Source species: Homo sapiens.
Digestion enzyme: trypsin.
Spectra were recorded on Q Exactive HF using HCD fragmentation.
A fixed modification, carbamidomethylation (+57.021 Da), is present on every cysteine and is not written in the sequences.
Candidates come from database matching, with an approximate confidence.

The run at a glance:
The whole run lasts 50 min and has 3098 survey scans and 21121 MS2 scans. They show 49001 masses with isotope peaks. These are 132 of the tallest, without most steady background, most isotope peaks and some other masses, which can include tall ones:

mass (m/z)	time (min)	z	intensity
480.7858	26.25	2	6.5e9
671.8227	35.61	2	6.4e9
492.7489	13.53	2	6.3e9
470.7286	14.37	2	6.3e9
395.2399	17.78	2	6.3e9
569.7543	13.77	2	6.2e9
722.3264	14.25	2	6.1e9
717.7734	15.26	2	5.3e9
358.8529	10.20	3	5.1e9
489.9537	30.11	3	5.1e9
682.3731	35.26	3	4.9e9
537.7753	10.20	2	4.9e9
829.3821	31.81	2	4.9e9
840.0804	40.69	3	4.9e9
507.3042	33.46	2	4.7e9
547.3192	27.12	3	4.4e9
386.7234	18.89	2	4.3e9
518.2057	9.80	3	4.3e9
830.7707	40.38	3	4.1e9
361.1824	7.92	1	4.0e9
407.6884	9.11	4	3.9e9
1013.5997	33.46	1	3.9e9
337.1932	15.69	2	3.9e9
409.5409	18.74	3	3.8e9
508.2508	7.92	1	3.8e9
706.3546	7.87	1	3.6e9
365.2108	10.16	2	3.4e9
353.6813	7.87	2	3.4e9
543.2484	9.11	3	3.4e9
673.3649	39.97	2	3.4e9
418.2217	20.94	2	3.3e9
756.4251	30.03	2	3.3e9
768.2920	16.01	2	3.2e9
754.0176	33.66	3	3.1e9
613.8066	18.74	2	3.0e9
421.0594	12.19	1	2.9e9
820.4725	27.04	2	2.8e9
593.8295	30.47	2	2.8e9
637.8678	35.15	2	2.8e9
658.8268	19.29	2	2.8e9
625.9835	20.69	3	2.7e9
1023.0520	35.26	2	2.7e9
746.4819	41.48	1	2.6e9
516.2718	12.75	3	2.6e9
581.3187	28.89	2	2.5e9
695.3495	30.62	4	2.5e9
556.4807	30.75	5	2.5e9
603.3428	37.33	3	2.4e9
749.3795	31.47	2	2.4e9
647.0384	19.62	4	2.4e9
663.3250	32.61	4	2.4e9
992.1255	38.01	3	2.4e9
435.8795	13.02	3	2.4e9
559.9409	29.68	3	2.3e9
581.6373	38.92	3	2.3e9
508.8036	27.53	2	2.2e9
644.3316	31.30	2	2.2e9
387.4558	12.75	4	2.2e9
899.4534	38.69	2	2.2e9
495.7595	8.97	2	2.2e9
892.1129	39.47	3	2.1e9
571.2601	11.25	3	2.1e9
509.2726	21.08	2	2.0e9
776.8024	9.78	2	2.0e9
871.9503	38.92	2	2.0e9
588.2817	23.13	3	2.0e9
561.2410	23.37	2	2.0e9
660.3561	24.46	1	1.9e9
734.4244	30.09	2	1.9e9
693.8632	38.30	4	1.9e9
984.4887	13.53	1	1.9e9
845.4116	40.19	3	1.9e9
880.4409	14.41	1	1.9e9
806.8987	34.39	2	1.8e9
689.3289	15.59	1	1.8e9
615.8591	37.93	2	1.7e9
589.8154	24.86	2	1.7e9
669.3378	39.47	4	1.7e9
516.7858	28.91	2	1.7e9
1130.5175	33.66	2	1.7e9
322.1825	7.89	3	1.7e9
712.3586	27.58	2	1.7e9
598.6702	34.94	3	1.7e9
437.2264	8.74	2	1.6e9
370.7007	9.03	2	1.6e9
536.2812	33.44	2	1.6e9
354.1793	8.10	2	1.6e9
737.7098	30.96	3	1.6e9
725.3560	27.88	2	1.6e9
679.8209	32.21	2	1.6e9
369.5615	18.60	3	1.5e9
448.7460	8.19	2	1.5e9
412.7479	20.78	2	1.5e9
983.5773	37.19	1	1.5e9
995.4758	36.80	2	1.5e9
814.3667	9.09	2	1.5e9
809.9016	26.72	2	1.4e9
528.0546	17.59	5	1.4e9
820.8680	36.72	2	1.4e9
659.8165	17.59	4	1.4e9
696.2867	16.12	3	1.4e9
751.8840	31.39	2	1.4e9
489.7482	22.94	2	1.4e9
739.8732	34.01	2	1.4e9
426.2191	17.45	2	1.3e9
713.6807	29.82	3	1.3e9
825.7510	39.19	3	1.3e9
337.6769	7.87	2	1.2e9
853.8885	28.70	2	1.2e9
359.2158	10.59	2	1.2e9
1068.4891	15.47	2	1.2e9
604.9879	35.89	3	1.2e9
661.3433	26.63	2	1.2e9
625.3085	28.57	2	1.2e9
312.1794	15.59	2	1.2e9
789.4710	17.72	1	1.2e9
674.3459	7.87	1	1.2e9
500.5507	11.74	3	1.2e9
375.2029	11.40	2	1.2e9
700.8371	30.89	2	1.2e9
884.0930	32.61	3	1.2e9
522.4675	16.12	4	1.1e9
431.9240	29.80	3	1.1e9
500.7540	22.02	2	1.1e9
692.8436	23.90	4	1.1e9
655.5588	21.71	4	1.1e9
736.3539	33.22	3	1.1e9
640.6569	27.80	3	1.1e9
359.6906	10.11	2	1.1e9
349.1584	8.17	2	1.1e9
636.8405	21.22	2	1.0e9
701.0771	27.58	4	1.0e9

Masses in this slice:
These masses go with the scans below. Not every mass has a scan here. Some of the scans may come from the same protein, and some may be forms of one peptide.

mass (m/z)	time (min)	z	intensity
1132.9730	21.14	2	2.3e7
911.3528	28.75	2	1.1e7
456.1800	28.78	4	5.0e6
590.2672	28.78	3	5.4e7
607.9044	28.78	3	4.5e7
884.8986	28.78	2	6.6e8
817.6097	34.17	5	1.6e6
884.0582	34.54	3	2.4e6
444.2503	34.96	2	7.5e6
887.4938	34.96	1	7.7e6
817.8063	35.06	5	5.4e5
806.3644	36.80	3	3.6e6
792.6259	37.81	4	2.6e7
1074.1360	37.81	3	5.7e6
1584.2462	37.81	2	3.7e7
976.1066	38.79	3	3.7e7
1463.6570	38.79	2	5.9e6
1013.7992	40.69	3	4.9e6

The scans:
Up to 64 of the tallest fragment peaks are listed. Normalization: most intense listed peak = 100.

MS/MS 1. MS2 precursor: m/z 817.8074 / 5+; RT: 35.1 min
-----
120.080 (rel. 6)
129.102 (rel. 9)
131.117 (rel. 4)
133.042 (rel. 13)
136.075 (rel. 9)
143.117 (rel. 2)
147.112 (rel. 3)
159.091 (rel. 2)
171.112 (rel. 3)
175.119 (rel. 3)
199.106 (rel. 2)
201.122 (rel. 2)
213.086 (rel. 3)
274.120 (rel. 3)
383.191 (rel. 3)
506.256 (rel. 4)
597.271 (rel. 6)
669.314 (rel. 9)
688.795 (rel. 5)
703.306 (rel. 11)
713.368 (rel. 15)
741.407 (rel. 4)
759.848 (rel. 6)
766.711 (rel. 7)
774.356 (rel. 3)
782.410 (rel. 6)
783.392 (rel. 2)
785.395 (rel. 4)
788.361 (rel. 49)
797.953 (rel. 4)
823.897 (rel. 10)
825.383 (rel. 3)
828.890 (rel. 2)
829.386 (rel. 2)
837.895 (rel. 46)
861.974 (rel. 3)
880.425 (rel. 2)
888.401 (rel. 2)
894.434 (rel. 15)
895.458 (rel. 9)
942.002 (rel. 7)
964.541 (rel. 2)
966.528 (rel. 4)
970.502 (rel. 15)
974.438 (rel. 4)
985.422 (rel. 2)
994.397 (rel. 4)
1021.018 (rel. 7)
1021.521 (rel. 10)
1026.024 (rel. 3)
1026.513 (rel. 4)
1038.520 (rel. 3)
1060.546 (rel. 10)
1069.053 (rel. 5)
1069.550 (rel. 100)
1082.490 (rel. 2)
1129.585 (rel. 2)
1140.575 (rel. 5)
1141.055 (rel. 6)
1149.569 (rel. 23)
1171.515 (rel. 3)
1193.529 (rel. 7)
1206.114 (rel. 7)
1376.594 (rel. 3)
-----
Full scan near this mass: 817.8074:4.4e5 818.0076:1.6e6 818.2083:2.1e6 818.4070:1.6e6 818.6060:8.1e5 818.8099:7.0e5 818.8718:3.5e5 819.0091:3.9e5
Best candidate: KAPDAGGCLHADPDLGVLCPTGCQLQEALLQQ[Deamidated]ERPIR - tentative; alternatively KAPDAGGCLHADPDLGVLCPTGCQLQEALLQ[Deamidated]QERPIR - speculative; alternatively KAPDAGGCLHADPDLGVLCPTGCQLQ[Deamidated]EALLQQERPIR - speculative
Too few site-determining ions to place the modification firmly.
What each peak is, taking the likeliest candidate: y1 +R = 175.119; y12²⁺ = 741.407; y13²⁺ +L = 797.953; y14²⁺ +Q = 861.974; y15²⁺ +C = 942.002; y16²⁺ +G = 970.502; y17²⁺ +T = 1021.018; y18²⁺ +P = 1069.550; y18³⁺ = 713.368; y19²⁺ +C = 1149.569; y19³⁺ = 766.711; y20²⁺ +L = 1206.114; b12 = 1193.529; b12²⁺ = 597.271; b14²⁺ +PD = 703.306; b15²⁺ +L = 759.848; b16²⁺ +G = 788.361; b17²⁺ +V = 837.895; b18²⁺ +L = 894.434; b19²⁺ +C = 974.438; y6-NH3 = 782.410; y18-H2O²⁺ = 1060.546; y19-H2O²⁺ = 1140.575; y19-NH3²⁺ = 1141.055; b17-H2O²⁺ = 828.890; b17-NH3²⁺ = 829.386; internal LG-CO = 143.117; internal LG = 171.112; internal PT = 199.106; internal PD = 213.086; internal CL = 274.120; internal PDLG = 383.191; imm(C(cam)) = 133.042; y17²⁺ 13C = 1021.521

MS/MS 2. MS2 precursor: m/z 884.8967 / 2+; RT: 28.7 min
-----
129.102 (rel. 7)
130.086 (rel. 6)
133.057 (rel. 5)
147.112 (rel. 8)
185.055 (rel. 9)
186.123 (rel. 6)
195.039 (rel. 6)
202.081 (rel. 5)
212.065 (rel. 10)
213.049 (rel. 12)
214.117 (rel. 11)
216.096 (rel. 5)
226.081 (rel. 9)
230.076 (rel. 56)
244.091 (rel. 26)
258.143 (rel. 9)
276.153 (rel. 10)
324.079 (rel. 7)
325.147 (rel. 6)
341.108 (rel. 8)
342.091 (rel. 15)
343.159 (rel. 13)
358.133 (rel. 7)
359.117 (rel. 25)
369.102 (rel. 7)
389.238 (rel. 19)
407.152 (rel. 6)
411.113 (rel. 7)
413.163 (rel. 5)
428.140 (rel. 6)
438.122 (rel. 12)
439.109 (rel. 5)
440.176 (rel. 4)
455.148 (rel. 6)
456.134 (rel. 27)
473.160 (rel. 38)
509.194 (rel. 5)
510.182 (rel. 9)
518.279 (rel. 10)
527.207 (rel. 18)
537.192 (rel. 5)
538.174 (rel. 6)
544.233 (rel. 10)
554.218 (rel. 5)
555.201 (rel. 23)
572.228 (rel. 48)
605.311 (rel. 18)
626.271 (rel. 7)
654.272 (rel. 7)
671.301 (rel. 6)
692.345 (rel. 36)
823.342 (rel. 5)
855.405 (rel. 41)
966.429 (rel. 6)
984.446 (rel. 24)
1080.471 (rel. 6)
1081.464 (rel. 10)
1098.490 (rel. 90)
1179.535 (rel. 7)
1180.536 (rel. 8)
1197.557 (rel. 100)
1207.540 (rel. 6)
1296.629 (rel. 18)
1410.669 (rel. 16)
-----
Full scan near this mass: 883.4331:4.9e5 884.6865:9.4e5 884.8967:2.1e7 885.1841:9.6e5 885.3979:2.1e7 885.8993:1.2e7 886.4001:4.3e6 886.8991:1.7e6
Best candidate: DNENVVNEYSSELEK - firm
What each peak is: y1 +K = 147.112; y2 +E = 276.153; y3 +L = 389.238; y4 +E = 518.279; y5 +S = 605.311; y6 +S = 692.345; y7 +Y = 855.405; y8 +E = 984.446; y9 +N = 1098.490; y10 +V = 1197.557; y11 +V = 1296.629; y12 +N = 1410.669; b2 +DN = 230.076; b3 +E = 359.117; b4 +N = 473.160; b5 +V = 572.228; b6 +V = 671.301; y1-H2O = 129.102; y1-NH3 = 130.086; y2-H2O = 258.143; y8-H2O = 966.429; y9-H2O = 1080.471; y9-NH3 = 1081.464; y10-NH3 = 1180.536; b2-H2O = 212.065; b2-NH3 = 213.049; b3-H2O = 341.108; b3-NH3 = 342.091; b4-H2O = 455.148; b4-NH3 = 456.134; b5-H2O = 554.218; b5-NH3 = 555.201; b6-NH3 = 654.272; a2 = 202.081; a5 = 544.233; internal NV-CO = 186.123; internal NV = 214.117; internal NE-CO = 216.096; internal NE-H2O = 226.081; internal NE = 244.091; internal ENV-H2O = 325.147; internal ENV = 343.159; internal NEN = 358.133; internal NEY = 407.152

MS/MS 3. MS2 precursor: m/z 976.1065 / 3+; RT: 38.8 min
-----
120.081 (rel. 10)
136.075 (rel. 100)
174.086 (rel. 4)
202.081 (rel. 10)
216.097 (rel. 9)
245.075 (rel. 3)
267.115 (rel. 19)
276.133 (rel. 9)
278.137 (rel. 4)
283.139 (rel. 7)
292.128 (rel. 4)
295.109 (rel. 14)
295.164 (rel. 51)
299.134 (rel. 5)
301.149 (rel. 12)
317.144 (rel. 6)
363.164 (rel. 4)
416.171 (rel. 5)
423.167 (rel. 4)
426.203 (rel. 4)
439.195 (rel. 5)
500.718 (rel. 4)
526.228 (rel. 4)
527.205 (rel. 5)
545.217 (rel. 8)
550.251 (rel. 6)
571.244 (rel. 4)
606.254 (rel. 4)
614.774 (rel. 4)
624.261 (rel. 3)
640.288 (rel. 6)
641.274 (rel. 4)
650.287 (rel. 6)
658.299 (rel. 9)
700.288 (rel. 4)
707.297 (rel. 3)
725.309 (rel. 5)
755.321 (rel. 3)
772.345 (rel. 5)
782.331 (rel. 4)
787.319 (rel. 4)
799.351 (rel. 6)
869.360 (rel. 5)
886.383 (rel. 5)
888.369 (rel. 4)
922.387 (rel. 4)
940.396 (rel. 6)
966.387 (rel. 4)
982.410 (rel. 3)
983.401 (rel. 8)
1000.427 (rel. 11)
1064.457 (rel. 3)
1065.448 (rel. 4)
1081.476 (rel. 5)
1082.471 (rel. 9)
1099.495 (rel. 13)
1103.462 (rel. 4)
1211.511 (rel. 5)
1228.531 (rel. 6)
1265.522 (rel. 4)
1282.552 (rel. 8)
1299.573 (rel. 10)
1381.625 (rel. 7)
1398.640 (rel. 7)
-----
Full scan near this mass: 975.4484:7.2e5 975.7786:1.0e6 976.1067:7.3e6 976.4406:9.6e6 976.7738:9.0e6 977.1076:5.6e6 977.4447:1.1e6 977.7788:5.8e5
Best candidate: NSVDELNNNVEAVSQTSSSSFQYMYL - firm
What each peak is: y2 +YL = 295.164; y3 +M = 426.203; b2 +NS = 202.081; b3 +V = 301.149; b4 +D = 416.171; b5 +E = 545.217; b6 +L = 658.299; b7 +N = 772.345; b8 +N = 886.383; b9 +N = 1000.427; b10 +V = 1099.495; b11 +E = 1228.531; b12 +A = 1299.573; b13 +V = 1398.640; b3-H2O = 283.139; b5-H2O = 527.205; b6-H2O = 640.288; b6-NH3 = 641.274; b7-NH3 = 755.321; b8-NH3 = 869.360; b9-H2O = 982.410; b9-NH3 = 983.401; b10-H2O = 1081.476; b10-NH3 = 1082.471; b11-NH3 = 1211.511; b12-NH3 = 1282.552; b13-NH3 = 1381.625; a2 = 174.086; internal SQ = 216.097; internal DE = 245.075; internal YM-CO = 267.115; internal FQ = 276.133; internal QY = 292.128; internal YM = 295.109; internal SQT-H2O = 299.134; internal SQT = 317.144; internal SFQ = 363.164; internal QYM = 423.167; internal FQY = 439.195; internal SFQY = 526.228; imm(F) = 120.081; imm(Y) = 136.075

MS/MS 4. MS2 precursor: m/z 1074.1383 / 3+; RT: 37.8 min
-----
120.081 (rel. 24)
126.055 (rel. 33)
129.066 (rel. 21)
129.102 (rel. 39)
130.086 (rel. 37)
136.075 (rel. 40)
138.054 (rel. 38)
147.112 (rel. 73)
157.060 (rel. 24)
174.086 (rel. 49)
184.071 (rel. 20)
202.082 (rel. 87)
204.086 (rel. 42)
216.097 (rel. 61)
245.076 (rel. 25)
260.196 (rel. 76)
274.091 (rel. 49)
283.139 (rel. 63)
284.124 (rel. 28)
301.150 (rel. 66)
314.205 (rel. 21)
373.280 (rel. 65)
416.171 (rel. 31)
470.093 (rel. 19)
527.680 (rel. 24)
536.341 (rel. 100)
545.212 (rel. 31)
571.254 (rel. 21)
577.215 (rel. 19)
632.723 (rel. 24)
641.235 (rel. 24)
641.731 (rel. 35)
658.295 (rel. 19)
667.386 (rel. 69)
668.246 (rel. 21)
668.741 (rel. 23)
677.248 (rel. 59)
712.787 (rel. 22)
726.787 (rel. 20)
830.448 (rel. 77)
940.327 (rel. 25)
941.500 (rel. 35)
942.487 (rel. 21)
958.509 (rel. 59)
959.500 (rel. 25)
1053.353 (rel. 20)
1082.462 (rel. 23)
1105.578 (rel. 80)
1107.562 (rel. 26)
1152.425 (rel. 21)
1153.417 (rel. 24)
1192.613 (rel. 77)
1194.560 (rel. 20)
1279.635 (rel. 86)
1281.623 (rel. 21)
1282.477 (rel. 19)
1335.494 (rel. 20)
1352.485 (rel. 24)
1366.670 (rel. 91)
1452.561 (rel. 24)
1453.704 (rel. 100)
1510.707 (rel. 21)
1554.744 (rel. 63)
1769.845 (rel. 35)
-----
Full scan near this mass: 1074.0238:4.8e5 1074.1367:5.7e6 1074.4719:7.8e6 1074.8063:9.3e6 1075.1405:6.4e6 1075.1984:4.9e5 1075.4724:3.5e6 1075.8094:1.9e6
Best candidate: unidentified

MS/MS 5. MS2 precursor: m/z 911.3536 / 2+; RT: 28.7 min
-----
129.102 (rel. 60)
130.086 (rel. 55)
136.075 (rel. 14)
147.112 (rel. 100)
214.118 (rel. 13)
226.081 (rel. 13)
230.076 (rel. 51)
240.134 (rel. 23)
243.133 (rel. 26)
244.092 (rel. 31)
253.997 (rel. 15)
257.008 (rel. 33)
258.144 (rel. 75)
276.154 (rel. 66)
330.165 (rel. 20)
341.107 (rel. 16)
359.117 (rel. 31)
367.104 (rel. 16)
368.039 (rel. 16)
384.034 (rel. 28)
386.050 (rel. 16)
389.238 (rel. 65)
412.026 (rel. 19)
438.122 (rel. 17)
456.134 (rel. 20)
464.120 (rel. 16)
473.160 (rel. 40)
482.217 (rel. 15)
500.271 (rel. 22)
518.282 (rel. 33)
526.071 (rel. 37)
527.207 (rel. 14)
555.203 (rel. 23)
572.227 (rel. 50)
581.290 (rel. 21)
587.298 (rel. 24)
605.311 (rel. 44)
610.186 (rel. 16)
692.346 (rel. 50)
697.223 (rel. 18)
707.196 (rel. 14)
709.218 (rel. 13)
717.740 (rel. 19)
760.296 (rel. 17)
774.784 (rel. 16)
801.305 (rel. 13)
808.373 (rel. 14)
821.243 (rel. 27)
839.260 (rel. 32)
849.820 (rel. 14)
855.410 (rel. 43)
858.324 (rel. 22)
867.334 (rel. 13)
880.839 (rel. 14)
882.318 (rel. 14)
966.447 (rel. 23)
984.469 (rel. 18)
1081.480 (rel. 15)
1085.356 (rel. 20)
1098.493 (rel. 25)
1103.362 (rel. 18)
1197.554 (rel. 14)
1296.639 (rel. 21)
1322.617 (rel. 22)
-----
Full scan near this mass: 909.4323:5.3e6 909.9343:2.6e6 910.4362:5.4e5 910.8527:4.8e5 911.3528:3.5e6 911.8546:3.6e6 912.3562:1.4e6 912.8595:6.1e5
Relative to scan 2, this peptide measures about 52.91 Da heavier. Recurring here: scan 2's y3, y4, y5, y6, y7, y9, y10 and y11. Shifted by that mass: scan 2's b3 to 412.026, b4 to 526.071.
Best candidate: DNENVVNEYSSELEK + an iron(III) ion in place of three protons (+52.911 Da) (site open) - good
What each peak is: y1 +K = 147.112; y2 +E = 276.154; y3 +L = 389.238; y4 +E = 518.282; y5 +S = 605.311; y6 +S = 692.346; y7 +Y = 855.410; y9 +NE = 1098.493; y10 +V = 1197.554; y11 +V = 1296.639; b2 +DN = 230.076; b3 +E[Cation:Fe] = 412.026; b4 +N = 526.071; y1-H2O = 129.102; y1-NH3 = 130.086; y2-H2O = 258.144; y4-H2O = 500.271; y5-H2O = 587.298; y8-H2O = 966.447; y9-NH3 = 1081.480; b6-NH3 = 707.196; a3 = 384.034; internal NV = 214.118; internal NE-H2O = 226.081; internal EL = 243.133; internal NE = 244.092; internal SEL = 330.165; imm(Y) = 136.075

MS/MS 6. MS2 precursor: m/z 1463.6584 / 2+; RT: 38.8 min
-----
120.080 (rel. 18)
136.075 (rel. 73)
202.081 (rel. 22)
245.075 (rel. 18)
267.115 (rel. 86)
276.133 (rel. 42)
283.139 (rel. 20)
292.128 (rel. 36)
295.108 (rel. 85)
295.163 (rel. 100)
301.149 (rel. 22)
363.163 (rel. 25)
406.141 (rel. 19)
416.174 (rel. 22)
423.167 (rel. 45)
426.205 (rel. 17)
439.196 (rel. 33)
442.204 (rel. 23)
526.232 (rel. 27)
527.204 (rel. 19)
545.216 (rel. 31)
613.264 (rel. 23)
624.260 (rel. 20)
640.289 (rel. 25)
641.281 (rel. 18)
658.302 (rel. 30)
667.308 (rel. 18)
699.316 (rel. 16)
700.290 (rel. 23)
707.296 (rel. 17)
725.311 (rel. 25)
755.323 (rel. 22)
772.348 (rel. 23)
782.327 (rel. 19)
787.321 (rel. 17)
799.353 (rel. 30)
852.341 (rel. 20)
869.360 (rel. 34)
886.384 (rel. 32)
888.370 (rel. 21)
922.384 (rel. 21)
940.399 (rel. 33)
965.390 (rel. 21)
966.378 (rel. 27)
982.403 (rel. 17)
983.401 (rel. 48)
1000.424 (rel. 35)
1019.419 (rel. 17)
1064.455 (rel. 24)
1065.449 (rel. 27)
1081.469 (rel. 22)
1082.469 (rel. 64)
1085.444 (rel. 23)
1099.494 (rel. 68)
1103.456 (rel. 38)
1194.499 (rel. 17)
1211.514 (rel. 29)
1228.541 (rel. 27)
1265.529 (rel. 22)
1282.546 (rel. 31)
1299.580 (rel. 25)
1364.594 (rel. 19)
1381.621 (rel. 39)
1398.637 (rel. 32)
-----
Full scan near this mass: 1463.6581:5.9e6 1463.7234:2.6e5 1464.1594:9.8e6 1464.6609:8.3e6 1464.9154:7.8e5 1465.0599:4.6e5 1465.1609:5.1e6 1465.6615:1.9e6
Same neutral mass as scan 3, at another charge and at about the same time. The peaks in common include scan 3's b8, b9, b10, b11, b12, b13, y2 and y3.
Best candidate: NSVDELNNNVEAVSQTSSSSFQYMYL - firm
What each peak is: y2 +YL = 295.163; y3 +M = 426.205; b2 +NS = 202.081; b3 +V = 301.149; b4 +D = 416.174; b5 +E = 545.216; b6 +L = 658.302; b7 +N = 772.348; b8 +N = 886.384; b9 +N = 1000.424; b10 +V = 1099.494; b11 +E = 1228.541; b12 +A = 1299.580; b13 +V = 1398.637; y5-NH3 = 700.290; y10-H2O = 1194.499; b3-H2O = 283.139; b5-H2O = 527.204; b6-H2O = 640.289; b6-NH3 = 641.281; b7-NH3 = 755.323; b8-NH3 = 869.360; b9-H2O = 982.403; b9-NH3 = 983.401; b10-H2O = 1081.469; b10-NH3 = 1082.469; b11-NH3 = 1211.514; b12-NH3 = 1282.546; b13-NH3 = 1381.621; internal DE = 245.075; internal YM-CO = 267.115; internal FQ = 276.133; internal QY = 292.128; internal YM = 295.108; internal SFQ = 363.163; internal QYM = 423.167; internal FQY = 439.196; internal NNNV = 442.204; imm(F) = 120.080; imm(Y) = 136.075

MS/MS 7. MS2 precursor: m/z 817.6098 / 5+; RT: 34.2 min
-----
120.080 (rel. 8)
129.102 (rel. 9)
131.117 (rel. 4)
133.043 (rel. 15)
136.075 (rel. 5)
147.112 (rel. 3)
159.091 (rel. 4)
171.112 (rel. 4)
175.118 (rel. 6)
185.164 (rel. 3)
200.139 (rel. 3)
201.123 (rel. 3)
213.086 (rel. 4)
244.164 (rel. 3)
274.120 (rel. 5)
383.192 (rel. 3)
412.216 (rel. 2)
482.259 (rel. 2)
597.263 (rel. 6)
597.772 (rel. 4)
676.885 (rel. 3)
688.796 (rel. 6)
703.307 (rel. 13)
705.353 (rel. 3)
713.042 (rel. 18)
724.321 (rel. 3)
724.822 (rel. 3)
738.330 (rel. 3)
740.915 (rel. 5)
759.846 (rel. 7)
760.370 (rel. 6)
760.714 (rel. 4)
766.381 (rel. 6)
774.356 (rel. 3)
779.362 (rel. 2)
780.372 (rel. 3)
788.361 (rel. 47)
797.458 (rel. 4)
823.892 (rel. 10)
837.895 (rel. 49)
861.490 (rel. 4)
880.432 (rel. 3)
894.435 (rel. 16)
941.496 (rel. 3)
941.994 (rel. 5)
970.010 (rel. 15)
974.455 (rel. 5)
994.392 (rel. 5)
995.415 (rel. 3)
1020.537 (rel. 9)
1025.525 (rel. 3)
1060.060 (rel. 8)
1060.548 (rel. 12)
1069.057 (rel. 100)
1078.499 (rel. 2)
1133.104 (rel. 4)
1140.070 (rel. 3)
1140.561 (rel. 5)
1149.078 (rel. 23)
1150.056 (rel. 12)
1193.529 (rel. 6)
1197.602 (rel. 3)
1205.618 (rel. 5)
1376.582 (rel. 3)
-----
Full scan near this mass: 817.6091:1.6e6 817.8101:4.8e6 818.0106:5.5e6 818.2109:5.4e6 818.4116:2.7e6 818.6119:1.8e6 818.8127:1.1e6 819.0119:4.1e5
Best candidate: KAPDAGGCLHADPDLGVLCPTGCQLQEALLQQERPIR - firm
What each peak is: y1 +R = 175.118; y11²⁺ = 676.885; y12²⁺ +Q = 740.915; y13²⁺ +L = 797.458; y14²⁺ +Q = 861.490; y15²⁺ +C = 941.496; y16²⁺ +G = 970.010; y17²⁺ +T = 1020.537; y18²⁺ +P = 1069.057; y18³⁺ = 713.042; y19²⁺ +C = 1149.078; y19³⁺ = 766.381; y20²⁺ +L = 1205.618; b2 +KA = 200.139; b4 +PD = 412.216; b11 = 1078.499; b12 +D = 1193.529; b12²⁺ = 597.263; b14²⁺ +PD = 703.307; b15²⁺ +L = 759.846; b16²⁺ +G = 788.361; b17²⁺ +V = 837.895; b18²⁺ +L = 894.435; b19²⁺ +C = 974.455; y18-H2O²⁺ = 1060.060; y18-NH3²⁺ = 1060.548; y19-H2O²⁺ = 1140.070; y19-NH3²⁺ = 1140.561; b16-H2O²⁺ = 779.362; internal LG = 171.112; internal PD = 213.086; internal CL = 274.120; internal PDLG = 383.192; internal PDLGV = 482.259; imm(C(cam)) = 133.043; y15²⁺ 13C = 941.994

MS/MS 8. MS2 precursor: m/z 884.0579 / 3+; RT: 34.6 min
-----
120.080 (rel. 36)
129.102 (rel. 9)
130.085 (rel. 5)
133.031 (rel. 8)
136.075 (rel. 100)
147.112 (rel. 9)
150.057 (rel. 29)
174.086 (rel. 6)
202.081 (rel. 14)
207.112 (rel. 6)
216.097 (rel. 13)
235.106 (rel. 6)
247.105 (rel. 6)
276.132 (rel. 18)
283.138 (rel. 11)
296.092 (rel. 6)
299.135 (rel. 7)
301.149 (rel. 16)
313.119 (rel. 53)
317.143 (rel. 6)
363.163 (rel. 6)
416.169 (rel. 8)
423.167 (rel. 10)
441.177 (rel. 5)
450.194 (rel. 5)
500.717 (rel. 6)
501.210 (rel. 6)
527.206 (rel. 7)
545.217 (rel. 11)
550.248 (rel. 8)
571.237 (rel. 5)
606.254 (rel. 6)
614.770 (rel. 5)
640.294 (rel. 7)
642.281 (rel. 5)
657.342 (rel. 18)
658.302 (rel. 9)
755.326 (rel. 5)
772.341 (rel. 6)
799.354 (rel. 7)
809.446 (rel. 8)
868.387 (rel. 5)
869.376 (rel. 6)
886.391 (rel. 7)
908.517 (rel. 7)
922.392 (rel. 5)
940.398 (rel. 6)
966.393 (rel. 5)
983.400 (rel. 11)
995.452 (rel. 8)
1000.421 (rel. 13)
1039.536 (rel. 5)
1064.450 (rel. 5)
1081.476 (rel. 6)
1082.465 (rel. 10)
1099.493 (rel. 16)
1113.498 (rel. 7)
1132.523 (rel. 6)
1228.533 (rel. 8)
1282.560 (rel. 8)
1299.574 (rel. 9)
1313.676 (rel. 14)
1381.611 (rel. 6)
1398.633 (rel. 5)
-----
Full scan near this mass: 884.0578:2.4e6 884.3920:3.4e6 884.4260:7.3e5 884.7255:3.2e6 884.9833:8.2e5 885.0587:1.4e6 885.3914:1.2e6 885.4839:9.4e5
Compared with scan 3, the neutral mass is about 276.15 Da lighter. Shared peaks include scan 3's b6, b7, b8, b9, b10, b11, b12 and b13. Moved by the same mass: scan 3's y3 to 150.057 (y1 here).
Best candidate: NSVDELNNNVEAVSQTSSSSFQYM - firm
What each peak is: y1 +M = 150.057; y2 +Y = 313.119; y3 +Q = 441.177; b2 +NS = 202.081; b3 +V = 301.149; b5 +DE = 545.217; b6 +L = 658.302; b7 +N = 772.341; b8 +N = 886.391; b9 +N = 1000.421; b10 +V = 1099.493; b11 +E = 1228.533; b12 +A = 1299.574; b13 +V = 1398.633; y3-H2O = 423.167; b3-H2O = 283.138; b5-H2O = 527.206; b6-H2O = 640.294; b9-NH3 = 983.400; b10-H2O = 1081.476; b10-NH3 = 1082.465; b13-NH3 = 1381.611; a2 = 174.086; internal SF-CO = 207.112; internal SQ = 216.097; internal SF = 235.106; internal FQ = 276.132; internal SQT-H2O = 299.135; internal SQT = 317.143; internal SFQ = 363.163; internal SSFQ = 450.194; imm(F) = 120.080; imm(Y) = 136.075

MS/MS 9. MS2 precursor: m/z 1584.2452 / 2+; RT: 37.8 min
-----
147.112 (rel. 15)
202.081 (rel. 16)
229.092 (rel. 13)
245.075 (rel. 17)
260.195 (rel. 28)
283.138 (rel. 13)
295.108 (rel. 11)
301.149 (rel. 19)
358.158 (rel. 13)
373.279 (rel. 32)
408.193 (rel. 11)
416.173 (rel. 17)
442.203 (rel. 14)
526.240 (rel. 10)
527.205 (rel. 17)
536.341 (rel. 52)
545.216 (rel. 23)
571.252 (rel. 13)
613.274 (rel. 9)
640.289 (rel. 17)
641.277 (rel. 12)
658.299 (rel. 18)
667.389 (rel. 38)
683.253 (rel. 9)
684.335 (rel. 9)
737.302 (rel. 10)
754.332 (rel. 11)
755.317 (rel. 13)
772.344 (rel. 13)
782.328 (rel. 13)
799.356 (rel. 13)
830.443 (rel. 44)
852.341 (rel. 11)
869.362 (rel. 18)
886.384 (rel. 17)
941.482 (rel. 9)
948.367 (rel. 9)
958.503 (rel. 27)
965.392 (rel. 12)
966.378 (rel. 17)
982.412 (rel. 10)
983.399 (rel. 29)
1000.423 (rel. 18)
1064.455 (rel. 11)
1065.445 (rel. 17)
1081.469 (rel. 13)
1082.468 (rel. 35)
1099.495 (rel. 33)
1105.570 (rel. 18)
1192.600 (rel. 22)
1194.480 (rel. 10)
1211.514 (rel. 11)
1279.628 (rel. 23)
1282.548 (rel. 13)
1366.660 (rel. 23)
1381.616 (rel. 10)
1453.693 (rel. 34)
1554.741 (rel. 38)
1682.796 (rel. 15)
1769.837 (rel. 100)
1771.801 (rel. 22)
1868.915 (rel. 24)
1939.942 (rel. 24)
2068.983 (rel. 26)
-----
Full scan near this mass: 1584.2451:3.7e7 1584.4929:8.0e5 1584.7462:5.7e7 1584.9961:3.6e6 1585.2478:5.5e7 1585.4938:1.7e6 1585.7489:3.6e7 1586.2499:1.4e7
Against scan 6, the neutral mass is about 241.17 Da heavier. Recurring here: scan 6's b3, b4, b5, b6, b7, b8, b9 and b10. Moved by the same mass: that scan's y2 to 536.341 (y4 here).
Best candidate: NSVDELNNNVEAVSQTSSSSFQYMYLLK - firm
What each peak is: y1 +K = 147.112; y2 +L = 260.195; y3 +L = 373.279; y4 +Y = 536.341; y6 +YM = 830.443; y7 +Q = 958.503; y8 +F = 1105.570; y9 +S = 1192.600; y10 +S = 1279.628; y11 +S = 1366.660; y12 +S = 1453.693; y13 +T = 1554.741; y14 +Q = 1682.796; y15 +S = 1769.837; y16 +V = 1868.915; y17 +A = 1939.942; y18 +E = 2068.983; b2 +NS = 202.081; b3 +V = 301.149; b4 +D = 416.173; b5 +E = 545.216; b6 +L = 658.299; b7 +N = 772.344; b8 +N = 886.384; b9 +N = 1000.423; b10 +V = 1099.495; y7-NH3 = 941.482; b3-H2O = 283.138; b5-H2O = 527.205; b6-H2O = 640.289; b6-NH3 = 641.277; b7-H2O = 754.332; b7-NH3 = 755.317; b8-NH3 = 869.362; b9-H2O = 982.412; b9-NH3 = 983.399; b10-NH3 = 1082.468; b11-NH3 = 1211.514; b12-NH3 = 1282.548; b13-NH3 = 1381.616; internal NN = 229.092; internal DE = 245.075; internal YM = 295.108; internal DEL = 358.158; internal MYL = 408.193; internal NNNV = 442.203; internal YMYL = 571.252

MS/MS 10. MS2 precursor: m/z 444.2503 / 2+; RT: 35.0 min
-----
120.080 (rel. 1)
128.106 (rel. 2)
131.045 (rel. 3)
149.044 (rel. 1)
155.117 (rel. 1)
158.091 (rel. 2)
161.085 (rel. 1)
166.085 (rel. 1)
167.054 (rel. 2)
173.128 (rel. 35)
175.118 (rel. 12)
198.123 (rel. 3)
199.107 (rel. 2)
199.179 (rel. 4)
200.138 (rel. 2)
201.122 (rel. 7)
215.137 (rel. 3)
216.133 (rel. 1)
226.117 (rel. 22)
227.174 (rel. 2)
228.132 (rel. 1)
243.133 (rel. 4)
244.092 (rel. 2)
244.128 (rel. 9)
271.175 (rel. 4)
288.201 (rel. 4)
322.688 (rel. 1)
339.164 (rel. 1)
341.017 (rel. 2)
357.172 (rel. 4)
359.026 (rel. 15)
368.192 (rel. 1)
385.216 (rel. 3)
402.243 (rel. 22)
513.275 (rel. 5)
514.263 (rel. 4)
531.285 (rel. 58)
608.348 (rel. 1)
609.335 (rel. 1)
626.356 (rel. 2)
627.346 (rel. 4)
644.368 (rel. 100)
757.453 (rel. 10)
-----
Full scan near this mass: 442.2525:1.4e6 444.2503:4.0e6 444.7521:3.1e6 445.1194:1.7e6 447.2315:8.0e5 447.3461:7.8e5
Best candidate: [Carbamyl]-SILENLR - good
What each peak is: y1 +R = 175.118; y2 +L = 288.201; y3 +N = 402.243; y4 +E = 531.285; y5 +L = 644.368; y5²⁺ = 322.688; y6 +I = 757.453; b1 +[Carbamyl]-S = 131.045; b2 +I = 244.128; y1-NH3 = 158.091; y2-NH3 = 271.175; y3-NH3 = 385.216; y4-H2O = 513.275; y4-NH3 = 514.263; y5-H2O = 626.356; y5-NH3 = 627.346; b2-H2O = 226.117; a2 = 216.133; internal IL-CO = 199.179; internal NL-CO = 200.138; internal LE-CO = 215.137; internal IL = 227.174; internal NL = 228.132; internal LE = 243.133; internal EN = 244.092; internal LEN-H2O = 339.164; internal LEN = 357.172

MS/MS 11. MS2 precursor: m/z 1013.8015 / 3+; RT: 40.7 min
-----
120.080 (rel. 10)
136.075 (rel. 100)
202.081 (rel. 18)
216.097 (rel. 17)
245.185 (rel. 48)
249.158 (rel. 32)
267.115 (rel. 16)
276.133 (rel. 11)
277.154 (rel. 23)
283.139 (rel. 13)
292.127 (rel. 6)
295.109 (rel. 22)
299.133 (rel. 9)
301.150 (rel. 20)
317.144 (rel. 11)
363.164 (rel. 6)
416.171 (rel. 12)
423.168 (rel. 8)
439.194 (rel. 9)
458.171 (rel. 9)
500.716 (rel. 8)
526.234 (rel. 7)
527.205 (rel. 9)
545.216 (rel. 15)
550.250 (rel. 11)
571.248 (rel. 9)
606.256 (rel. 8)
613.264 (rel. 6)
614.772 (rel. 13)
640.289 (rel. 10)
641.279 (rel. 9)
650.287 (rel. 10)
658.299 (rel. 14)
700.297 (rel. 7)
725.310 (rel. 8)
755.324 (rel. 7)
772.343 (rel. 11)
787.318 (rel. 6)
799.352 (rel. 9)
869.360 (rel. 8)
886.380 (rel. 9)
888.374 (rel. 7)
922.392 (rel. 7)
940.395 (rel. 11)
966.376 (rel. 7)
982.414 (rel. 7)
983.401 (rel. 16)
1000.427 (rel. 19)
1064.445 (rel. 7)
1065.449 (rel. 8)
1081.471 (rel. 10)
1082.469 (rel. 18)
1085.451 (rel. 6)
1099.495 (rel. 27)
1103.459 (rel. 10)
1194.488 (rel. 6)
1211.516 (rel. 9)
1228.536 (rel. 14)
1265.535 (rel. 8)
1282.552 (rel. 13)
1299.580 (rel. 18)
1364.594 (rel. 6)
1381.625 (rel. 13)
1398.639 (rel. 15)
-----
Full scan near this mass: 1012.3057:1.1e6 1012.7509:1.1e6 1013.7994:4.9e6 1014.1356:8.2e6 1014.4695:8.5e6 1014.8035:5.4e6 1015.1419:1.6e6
Against scan 6, the neutral mass is about 113.08 Da heavier. Shared peaks include scan 6's b6, b7, b8, b9, b10, b11, b12 and b13.
Best candidate: NSVDELNNNVEAVSQTSSSSFQYMYLL - firm
What each peak is: y2 +LL = 245.185; b2 +NS = 202.081; b3 +V = 301.150; b4 +D = 416.171; b5 +E = 545.216; b6 +L = 658.299; b7 +N = 772.343; b8 +N = 886.380; b9 +N = 1000.427; b10 +V = 1099.495; b11 +E = 1228.536; b12 +A = 1299.580; b13 +V = 1398.639; b3-H2O = 283.139; b5-H2O = 527.205; b6-H2O = 640.289; b6-NH3 = 641.279; b8-NH3 = 869.360; b9-H2O = 982.414; b9-NH3 = 983.401; b10-NH3 = 1082.469; b11-NH3 = 1211.516; b12-NH3 = 1282.552; b13-NH3 = 1381.625; internal SQ = 216.097; internal YL-CO = 249.158; internal YM-CO = 267.115; internal FQ = 276.133; internal YL = 277.154; internal QY = 292.127; internal YM = 295.109; internal SQT-H2O = 299.133; internal SQT = 317.144; internal SFQ = 363.164; internal QYM = 423.168; internal FQY = 439.194; internal YMY = 458.171; imm(F) = 120.080; imm(Y) = 136.075

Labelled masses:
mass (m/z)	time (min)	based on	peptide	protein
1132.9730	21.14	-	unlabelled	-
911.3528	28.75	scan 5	DNENVVNEYSSELEK plus an iron(III) ion in place of three protons (+52.911 Da), site not determined	FGB
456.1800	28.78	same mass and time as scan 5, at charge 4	DNENVVNEYSSELEK + an iron(III) ion in place of three protons (+52.911 Da) (site open)	FGB
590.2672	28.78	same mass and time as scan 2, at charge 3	DNENVVNEYSSELEK	FGB
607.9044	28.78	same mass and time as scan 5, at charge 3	DNENVVNEYSSELEK plus an iron(III) ion in place of three protons (+52.911 Da), site not determined	FGB
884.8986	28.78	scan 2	DNENVVNEYSSELEK	FGB
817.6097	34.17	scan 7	KAPDAGGCLHADPDLGVLCPTGCQLQEALLQQERPIR	FGB
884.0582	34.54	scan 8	NSVDELNNNVEAVSQTSSSSFQYM	FGB
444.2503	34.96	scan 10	[Carbamyl]-SILENLR	FGB
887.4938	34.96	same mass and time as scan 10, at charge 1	[Carbamyl]-SILENLR	FGB
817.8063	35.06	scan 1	KAPDAGGCLHADPDLGVLCPTGCQLQEALLQQ[Deamidated]ERPIR (uncertain)	FGB, if the peptide is right
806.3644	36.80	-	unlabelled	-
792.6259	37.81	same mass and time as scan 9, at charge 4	NSVDELNNNVEAVSQTSSSSFQYMYLLK	FGB
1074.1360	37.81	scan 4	unlabelled	-
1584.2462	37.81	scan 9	NSVDELNNNVEAVSQTSSSSFQYMYLLK	FGB
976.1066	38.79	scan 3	NSVDELNNNVEAVSQTSSSSFQYMYL	FGB
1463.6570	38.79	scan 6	NSVDELNNNVEAVSQTSSSSFQYMYL	FGB
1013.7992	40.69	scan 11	NSVDELNNNVEAVSQTSSSSFQYMYLL	FGB

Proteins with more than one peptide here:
- Scans 2, 3, 5, 6, 7, 8, 9, 10 and 11: 7 peptides of Fibrinogen beta chain (FGB, P02675). These scans cover residues 88-152, 164-178 and 200-206 of its 491 residues. Scan 1 may belong here too.